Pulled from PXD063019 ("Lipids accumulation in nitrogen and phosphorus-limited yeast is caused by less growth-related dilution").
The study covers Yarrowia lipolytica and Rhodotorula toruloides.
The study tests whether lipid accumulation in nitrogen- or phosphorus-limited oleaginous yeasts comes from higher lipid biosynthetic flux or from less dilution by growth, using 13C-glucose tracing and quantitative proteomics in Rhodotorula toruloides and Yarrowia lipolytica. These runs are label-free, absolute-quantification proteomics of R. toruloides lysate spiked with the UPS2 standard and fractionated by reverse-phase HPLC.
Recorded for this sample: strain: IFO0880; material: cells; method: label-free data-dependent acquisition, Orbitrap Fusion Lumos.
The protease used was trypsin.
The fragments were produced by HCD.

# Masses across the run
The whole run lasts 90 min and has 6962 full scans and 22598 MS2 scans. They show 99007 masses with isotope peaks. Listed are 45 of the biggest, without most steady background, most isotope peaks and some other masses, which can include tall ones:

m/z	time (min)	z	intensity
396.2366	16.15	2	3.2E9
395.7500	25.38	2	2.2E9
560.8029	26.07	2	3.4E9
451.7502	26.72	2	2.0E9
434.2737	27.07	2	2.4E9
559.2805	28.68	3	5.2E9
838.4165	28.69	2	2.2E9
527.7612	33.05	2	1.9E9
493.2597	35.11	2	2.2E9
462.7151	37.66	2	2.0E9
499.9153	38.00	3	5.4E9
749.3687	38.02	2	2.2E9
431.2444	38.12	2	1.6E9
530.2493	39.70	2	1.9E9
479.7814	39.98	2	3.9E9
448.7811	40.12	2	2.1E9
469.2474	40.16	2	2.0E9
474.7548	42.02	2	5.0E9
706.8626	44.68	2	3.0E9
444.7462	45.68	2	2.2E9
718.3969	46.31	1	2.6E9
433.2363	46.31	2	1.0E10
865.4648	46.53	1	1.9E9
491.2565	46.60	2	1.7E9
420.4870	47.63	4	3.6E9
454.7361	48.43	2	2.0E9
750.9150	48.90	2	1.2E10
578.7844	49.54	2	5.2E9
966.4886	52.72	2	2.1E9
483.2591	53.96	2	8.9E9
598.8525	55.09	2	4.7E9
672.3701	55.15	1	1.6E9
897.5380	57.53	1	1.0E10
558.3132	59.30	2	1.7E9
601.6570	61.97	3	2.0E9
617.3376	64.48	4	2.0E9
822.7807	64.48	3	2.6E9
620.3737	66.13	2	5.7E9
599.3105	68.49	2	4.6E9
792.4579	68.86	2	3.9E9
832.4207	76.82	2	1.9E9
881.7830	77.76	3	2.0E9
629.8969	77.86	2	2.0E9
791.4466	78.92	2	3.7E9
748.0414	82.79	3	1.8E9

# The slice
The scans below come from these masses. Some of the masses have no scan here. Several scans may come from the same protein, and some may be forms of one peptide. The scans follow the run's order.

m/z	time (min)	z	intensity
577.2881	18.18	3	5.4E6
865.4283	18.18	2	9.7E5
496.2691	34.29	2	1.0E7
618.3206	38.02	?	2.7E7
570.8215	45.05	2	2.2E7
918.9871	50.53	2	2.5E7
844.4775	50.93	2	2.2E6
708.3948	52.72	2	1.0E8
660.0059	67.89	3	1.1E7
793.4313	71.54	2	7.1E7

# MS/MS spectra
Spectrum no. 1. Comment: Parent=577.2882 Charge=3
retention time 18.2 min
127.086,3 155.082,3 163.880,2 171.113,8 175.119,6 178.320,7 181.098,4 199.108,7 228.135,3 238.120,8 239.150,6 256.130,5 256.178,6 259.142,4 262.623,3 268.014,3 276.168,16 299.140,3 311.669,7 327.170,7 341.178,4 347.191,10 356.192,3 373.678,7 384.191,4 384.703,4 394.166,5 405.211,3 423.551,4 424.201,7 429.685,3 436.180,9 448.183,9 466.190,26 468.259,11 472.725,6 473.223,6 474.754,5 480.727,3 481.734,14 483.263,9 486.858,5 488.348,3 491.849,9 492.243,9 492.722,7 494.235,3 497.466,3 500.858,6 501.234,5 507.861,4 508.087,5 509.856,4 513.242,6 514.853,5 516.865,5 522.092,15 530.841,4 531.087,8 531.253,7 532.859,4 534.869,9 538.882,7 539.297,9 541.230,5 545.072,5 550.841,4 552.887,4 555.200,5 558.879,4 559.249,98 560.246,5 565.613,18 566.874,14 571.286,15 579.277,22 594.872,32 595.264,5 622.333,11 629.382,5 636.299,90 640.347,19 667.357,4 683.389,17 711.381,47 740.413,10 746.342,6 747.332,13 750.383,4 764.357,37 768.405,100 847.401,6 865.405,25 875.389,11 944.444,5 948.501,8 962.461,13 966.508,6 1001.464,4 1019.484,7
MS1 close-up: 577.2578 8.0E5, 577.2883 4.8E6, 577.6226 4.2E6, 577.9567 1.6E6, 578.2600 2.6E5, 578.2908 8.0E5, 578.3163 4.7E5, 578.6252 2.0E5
Peaks accounted for: y1 = 175.119; y2 = 276.168; y3 = 405.211; y4 = 492.243; y5 = 579.277; y6 = 636.299; y7 = 764.357; y8 = 865.405; y9 = 962.461; y9(2+) = 481.734; y10 = 1019.484; b2 = 256.178; b4 = 468.259; b5 = 539.297; b6 = 640.347; b7 = 711.381; b7(2+) = 356.192; b8 = 768.405; b8(2+) = 384.703; b10 = 966.508; y2-NH3 = 259.142; y7-H2O = 746.342; y7-NH3 = 747.332; y7-H2O(2+) = 373.678; y8-H2O = 847.401; y8-H2O(2+) = 424.201; y9-H2O = 944.444; y9-H2O(2+) = 472.725; y9-NH3(2+) = 473.223; y10-H2O = 1001.464; y10-H2O(2+) = 501.234; b2-NH3 = 239.150; b6-H2O = 622.333; b6-H2O(2+) = 311.669; b7-H2O(2+) = 347.191; b10-H2O = 948.501; b10-H2O(2+) = 474.754; a7 = 683.389; a8 = 740.413; p-H2O(3+) = 571.286; internal GP-CO = 127.086; internal GP = 155.082; internal PT-CO = 171.113; internal PT-H2O = 181.098; internal PT = 199.108; internal GPT-H2O = 238.120; internal GPT = 256.130; internal PTQ = 327.170; internal GPTQ = 384.191
Best hit: VRPDATAGPTQGSSETR
Certainty: very strong
From: Zn(2)-C6 fungal-type domain-containing protein (AAT19DRAFT_13257, A0A2T0AE02)

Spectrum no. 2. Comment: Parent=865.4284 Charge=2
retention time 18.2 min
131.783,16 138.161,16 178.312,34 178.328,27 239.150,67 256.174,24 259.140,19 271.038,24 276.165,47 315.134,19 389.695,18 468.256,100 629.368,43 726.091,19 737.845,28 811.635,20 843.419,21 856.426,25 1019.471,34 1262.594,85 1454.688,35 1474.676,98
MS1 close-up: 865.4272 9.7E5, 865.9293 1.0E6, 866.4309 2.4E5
The same neutral mass as scan 1, at another charge and at about the same time. Shared peaks include scan 1's b2, b4, y2 and y10.
Peaks accounted for: y2 = 276.165; y10 = 1019.471; y13 = 1262.594; y15 = 1474.676; y15(2+) = 737.845; b2 = 256.174; b4 = 468.256; b15 = 1454.688; y2-NH3 = 259.140; b2-NH3 = 239.150; p-H2O(2+) = 856.426
Best hit: VRPDATAGPTQGSSETR
Certainty: strong
From: Zn(2)-C6 fungal-type domain-containing protein (AAT19DRAFT_13257, A0A2T0AE02)

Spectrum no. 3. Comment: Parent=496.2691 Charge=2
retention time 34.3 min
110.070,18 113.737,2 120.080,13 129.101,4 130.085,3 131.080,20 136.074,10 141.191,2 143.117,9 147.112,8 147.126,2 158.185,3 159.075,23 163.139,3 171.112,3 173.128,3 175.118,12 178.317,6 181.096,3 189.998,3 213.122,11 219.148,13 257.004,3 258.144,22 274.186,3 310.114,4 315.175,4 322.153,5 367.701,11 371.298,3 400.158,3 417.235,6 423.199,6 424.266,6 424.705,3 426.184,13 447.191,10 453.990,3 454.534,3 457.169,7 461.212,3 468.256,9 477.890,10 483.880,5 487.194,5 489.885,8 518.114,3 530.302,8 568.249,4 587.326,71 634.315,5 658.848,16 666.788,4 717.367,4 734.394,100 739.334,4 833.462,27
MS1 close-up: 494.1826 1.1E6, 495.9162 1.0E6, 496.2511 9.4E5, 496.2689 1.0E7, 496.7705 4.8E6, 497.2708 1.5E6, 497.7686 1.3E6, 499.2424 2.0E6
Peaks accounted for: y1 = 175.118; y2 = 274.186; y4 = 530.302; y5 = 587.326; y6 = 734.394; y6(2+) = 367.701; y7 = 833.462; y7(2+) = 417.235; b2 = 159.075; b3 = 258.144; y6-NH3 = 717.367; a2 = 131.080; internal AV-CO = 143.117; internal AV = 171.112; internal FGQQ = 461.212; Imm-F = 120.080
Best hit: SAVFGQQVR
Certainty: very strong
From: RNB domain-containing protein (FGENESH: predicted gene_3.87, A0A0K3CB78)

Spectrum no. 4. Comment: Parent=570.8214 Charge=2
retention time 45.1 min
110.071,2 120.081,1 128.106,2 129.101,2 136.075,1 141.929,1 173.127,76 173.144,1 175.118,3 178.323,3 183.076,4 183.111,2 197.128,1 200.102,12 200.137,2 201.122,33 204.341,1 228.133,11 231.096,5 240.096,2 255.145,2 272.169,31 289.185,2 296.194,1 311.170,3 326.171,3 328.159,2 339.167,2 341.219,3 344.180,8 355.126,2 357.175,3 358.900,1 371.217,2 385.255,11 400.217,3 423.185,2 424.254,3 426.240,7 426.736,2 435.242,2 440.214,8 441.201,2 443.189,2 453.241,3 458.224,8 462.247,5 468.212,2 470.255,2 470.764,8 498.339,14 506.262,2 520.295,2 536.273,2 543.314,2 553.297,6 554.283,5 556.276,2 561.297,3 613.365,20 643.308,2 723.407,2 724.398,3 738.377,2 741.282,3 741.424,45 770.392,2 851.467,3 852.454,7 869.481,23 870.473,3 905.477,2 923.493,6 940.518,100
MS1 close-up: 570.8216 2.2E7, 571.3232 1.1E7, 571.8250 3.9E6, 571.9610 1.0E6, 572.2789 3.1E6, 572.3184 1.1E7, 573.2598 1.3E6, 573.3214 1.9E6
Peaks accounted for: y1 = 175.118; y2 = 272.169; y3 = 385.255; y4 = 498.339; y5 = 613.365; y6 = 741.424; y6(2+) = 371.217; y7(2+) = 435.242; y8 = 940.518; y8(2+) = 470.764; y9(2+) = 520.295; b2 = 201.122; b4 = 400.217; b6 = 643.308; y2-NH3 = 255.145; y6-H2O = 723.407; y6-NH3 = 724.398; y7-H2O(2+) = 426.240; y7-NH3(2+) = 426.736; y8-NH3 = 923.493; y8-NH3(2+) = 462.247; b2-H2O = 183.111; b7-H2O = 738.377; b8-H2O = 851.467; a2 = 173.127; internal AQ = 200.102; internal AQQ = 328.159; internal QDL = 357.175; internal AQQD = 443.189
Best hit: TVAQQDLLPR
Certainty: very strong
From: RNB domain-containing protein (FGENESH: predicted gene_3.87, A0A0K3CB78)

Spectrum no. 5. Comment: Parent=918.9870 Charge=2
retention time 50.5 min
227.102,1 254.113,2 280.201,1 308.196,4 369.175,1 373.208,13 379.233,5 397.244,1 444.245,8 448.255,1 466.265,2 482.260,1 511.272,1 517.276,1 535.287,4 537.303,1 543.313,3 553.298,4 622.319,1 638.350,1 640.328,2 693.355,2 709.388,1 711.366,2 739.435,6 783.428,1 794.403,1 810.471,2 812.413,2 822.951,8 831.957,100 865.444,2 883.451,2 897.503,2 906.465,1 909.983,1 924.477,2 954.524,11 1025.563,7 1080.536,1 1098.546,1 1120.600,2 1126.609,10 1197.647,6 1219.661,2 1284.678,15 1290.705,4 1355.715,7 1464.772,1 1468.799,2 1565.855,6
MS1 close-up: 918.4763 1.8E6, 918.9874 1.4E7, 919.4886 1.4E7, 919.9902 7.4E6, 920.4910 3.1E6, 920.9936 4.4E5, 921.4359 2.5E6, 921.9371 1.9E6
Peaks accounted for: y3 = 373.208; y4 = 444.245; y5 = 543.313; y7 = 739.435; y8 = 810.471; y9 = 897.503; y10 = 954.524; y11 = 1025.563; y12 = 1126.609; y13 = 1197.647; y14 = 1284.678; y15 = 1355.715; y16 = 1468.799; y17 = 1565.855; y17(2+) = 783.428; y18(2+) = 831.957; b4 = 369.175; b5 = 482.260; b6 = 553.298; b7 = 640.328; b8 = 711.366; b9 = 812.413; b10 = 883.451; b13 = 1098.546; b17 = 1464.772; y18-H2O(2+) = 822.951; b3-H2O = 254.113; b6-H2O = 535.287; b7-H2O = 622.319; b8-H2O = 693.355; b9-H2O = 794.403; b10-H2O = 865.444; b13-H2O = 1080.536; p-H2O(2+) = 909.983; internal PE = 227.102; internal PPL = 308.196; internal PPLA = 379.233; internal PPLAS = 466.265; internal PPLASA = 537.303
Best hit: SSPPLASATAGSAPVVAPEK
Certainty: very strong
From: Integral peroxisomal membrane peroxin-domain containing protein (AAT19DRAFT_11817, A0A2S9ZVL8)

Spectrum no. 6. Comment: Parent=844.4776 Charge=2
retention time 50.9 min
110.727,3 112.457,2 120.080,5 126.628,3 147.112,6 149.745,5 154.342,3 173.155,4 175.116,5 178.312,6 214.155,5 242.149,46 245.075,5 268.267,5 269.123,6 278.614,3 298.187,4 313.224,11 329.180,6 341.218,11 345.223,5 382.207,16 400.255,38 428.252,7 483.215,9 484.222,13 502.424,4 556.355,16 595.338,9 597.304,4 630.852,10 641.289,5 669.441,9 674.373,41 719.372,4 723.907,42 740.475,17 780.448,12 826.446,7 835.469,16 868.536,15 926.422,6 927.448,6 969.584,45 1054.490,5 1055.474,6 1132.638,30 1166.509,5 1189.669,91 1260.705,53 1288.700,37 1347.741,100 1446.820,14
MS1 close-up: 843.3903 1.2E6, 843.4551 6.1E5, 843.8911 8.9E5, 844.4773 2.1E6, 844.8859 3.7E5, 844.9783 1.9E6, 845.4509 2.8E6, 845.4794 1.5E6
Peaks accounted for: y1 = 147.112; y4 = 400.255; y5 = 556.355; y6 = 669.441; y7 = 740.475; y8 = 868.536; y9 = 969.584; y10 = 1132.638; y11 = 1189.669; y11(2+) = 595.338; y12 = 1260.705; y12(2+) = 630.852; y13 = 1347.741; y13(2+) = 674.373; y14(2+) = 723.907; y15(2+) = 780.448; b3 = 242.149; b4 = 341.218; b5 = 428.252; b8 = 719.372; b13 = 1288.700; a3 = 214.155; a4 = 313.224; p-H2O(2+) = 835.469
Best hit: AGIVSAGYTQALRPGVK
Certainty: very strong
From: BY PROTMAP: gi|472585755|gb|EMS23306.1| voltage-dependent ion-selective channel [Rhodosporidium toruloides NP11] gi|647400558|emb|CDR46128.1| RHTO0S12e00760g1_1 [Rhodosporidium toruloides] (FGENESH: predicted gene_14.240, A0A0K3CMF3)

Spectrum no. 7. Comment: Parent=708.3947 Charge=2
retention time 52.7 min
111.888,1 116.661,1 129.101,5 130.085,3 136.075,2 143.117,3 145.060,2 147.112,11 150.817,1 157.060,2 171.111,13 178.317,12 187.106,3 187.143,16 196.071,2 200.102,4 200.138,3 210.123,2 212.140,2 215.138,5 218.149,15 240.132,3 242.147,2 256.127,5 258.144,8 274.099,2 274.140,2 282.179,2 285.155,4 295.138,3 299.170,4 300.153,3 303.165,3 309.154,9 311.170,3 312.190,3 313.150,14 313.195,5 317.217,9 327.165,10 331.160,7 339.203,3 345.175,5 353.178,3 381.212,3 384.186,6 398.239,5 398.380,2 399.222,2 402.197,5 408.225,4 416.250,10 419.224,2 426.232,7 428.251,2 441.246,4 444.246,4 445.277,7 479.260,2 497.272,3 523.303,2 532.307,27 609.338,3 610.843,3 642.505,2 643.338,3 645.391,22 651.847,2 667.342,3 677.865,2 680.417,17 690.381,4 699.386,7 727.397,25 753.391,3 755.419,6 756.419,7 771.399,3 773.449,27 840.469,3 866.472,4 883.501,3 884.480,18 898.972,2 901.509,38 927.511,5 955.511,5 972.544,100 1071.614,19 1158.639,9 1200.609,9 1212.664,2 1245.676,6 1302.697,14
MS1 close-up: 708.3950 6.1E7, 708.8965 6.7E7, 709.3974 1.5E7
Peaks accounted for: y1 = 147.112; y2 = 218.149; y3 = 317.217; y4 = 445.277; y5 = 532.307; y6 = 645.391; y7 = 773.449; y8 = 901.509; y9 = 972.544; y10 = 1071.614; y11 = 1158.639; y12 = 1245.676; y13 = 1302.697; y13(2+) = 651.847; b2 = 171.111; b3 = 258.144; b4 = 345.175; b5 = 444.246; b7 = 643.338; b8 = 771.399; b9 = 884.480; y1-H2O = 129.101; y1-NH3 = 130.085; y2-H2O = 200.138; y4-NH3 = 428.251; y7-NH3 = 756.419; y8-H2O = 883.501; y9-NH3 = 955.511; b3-H2O = 240.132; b4-H2O = 327.165; b5-H2O = 426.232; b6-H2O = 497.272; b8-H2O = 753.391; b9-H2O = 866.472; a2 = 143.117; a5 = 416.250; p-H2O(2+) = 699.386; internal GS = 145.060; internal SV = 187.106; internal AQ = 200.102; internal QL = 242.147; internal SSV-H2O = 256.127; internal SSV = 274.140; internal VAQ = 299.170; internal GSSV = 331.160; internal AQQL = 441.246
Best hit: IGSSVAQQLSQVAK
Certainty: very strong
From: RNB domain-containing protein (FGENESH: predicted gene_3.87, A0A0K3CB78)

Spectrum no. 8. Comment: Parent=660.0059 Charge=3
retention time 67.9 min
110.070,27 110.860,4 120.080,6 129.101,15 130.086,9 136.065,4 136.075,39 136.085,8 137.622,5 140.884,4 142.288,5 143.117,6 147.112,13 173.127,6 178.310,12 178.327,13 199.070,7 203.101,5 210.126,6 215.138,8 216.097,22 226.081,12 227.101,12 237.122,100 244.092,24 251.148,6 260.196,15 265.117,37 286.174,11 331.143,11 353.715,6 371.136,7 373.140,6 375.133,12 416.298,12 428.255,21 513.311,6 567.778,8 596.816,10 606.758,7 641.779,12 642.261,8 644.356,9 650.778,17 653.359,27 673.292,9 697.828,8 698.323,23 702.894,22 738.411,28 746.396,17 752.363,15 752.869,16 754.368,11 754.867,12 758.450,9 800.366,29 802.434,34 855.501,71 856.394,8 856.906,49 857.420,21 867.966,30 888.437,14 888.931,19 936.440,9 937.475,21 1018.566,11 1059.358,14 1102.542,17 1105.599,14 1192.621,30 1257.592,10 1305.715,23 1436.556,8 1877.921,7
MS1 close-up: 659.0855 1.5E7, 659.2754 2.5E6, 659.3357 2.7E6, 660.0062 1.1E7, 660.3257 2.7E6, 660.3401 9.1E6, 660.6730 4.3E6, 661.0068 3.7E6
Peaks accounted for: y1 = 147.112; y3 = 416.298; y6 = 758.450; y7 = 855.501; y7(2+) = 428.255; y8 = 1018.566; y9 = 1105.599; y10 = 1192.621; y10(2+) = 596.816; y11 = 1305.715; y11(2+) = 653.359; y12(2+) = 702.894; y13(2+) = 738.411; y14(2+) = 802.434; y15(2+) = 867.966; b2 = 244.092; b3 = 375.133; b6 = 673.292; y1-H2O = 129.101; y1-NH3 = 130.086; y4-H2O = 513.311; y11-H2O(2+) = 644.356; b2-H2O = 226.081; b8-NH3 = 856.394; a2 = 216.097; internal MQA = 331.143; Imm-Y = 136.075
Best hit: NEMQAVLSSYPNLDIRK
Certainty: very strong
From: BY PROTMAP: gi|472586996|gb|EMS24495.1| glucose inhibited division protein A [Rhodosporidium toruloides NP11] gi|647394819|emb|CDR36053.1| RHTO0S01e13168g1_1 [Rhodosporidium toruloides] (FGENESH: predicted gene_2.322, A0A0K3C9J3)

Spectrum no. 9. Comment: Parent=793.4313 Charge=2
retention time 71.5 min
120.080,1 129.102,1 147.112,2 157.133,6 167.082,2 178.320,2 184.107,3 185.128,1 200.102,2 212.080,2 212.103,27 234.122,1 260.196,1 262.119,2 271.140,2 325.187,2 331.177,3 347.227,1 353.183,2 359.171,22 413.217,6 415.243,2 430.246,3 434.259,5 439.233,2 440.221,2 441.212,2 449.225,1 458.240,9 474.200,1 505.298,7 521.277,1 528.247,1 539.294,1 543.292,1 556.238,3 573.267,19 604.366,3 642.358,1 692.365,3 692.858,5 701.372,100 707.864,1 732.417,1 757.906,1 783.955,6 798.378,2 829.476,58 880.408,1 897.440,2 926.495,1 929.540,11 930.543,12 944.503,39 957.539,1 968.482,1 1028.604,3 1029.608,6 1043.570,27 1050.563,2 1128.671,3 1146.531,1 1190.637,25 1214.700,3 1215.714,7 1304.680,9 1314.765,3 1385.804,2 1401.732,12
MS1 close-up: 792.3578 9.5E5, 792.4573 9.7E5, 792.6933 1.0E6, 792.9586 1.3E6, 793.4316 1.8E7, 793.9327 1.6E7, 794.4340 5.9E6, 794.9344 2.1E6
Peaks accounted for: y1 = 147.112; y2 = 260.196; y3 = 347.227; y4 = 434.259; y5 = 505.298; y6 = 604.366; y7 = 732.417; y8 = 829.476; y8(2+) = 415.243; y9 = 944.503; y10 = 1043.570; y11 = 1190.637; y12 = 1304.680; y13 = 1401.732; y13(2+) = 701.372; y14(2+) = 757.906; b2 = 185.128; b5 = 543.292; b6 = 642.358; y1-H2O = 129.102; y9-H2O = 926.495; y13-H2O(2+) = 692.365; y13-NH3(2+) = 692.858; a2 = 157.133; internal PN-CO = 184.107; internal PN = 212.103; internal NF-CO = 234.122; internal NF = 262.119; internal IPN = 325.187; internal PNF = 359.171; internal PNFV = 458.240; internal PNFVD = 573.267; Imm-F = 120.080
Best hit: AIPNFVDPQVASSLK
Certainty: very strong
From: RNB domain-containing protein (FGENESH: predicted gene_3.87, A0A0K3CB78)

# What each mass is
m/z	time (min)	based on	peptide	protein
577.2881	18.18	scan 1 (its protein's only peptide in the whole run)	VRPDATAGPTQGSSETR	Zn(2)-C6 fungal-type domain-containing protein (A0A2T0AE02) (rests on one peptide)
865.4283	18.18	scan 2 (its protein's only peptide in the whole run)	VRPDATAGPTQGSSETR	Zn(2)-C6 fungal-type domain-containing protein (A0A2T0AE02) (rests on one peptide)
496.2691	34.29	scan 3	SAVFGQQVR	RNB domain-containing protein (A0A0K3CB78)
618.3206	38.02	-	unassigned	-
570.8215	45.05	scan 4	TVAQQDLLPR	RNB domain-containing protein (A0A0K3CB78)
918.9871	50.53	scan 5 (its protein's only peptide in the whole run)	SSPPLASATAGSAPVVAPEK	Integral peroxisomal membrane peroxin-domain containing protein (A0A2S9ZVL8) (rests on one peptide)
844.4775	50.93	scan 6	AGIVSAGYTQALRPGVK	BY PROTMAP: gi|472585755|gb|EMS23306.1| voltage-dependent ion-selective channel [Rhodosporidium toruloides NP11] gi|647400558|emb|CDR46128.1| RHTO0S12e00760g1_1 [Rhodosporidium toruloides] (A0A0K3CMF3)
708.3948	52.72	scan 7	IGSSVAQQLSQVAK	RNB domain-containing protein (A0A0K3CB78)
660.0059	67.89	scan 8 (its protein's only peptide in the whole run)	NEMQAVLSSYPNLDIRK	BY PROTMAP: gi|472586996|gb|EMS24495.1| glucose inhibited division protein A [Rhodosporidium toruloides NP11] gi|647394819|emb|CDR36053.1| RHTO0S01e13168g1_1 [Rhodosporidium toruloides] (A0A0K3C9J3) (rests on one peptide)
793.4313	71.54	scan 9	AIPNFVDPQVASSLK	RNB domain-containing protein (A0A0K3CB78)

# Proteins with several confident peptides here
- Scans 3, 4, 7 and 9: 4 peptides of RNB domain-containing protein (FGENESH: predicted gene_3.87, A0A0K3CB78). These scans cover residues 131-140, 155-163, 263-277 and 566-579 of its 1128 residues.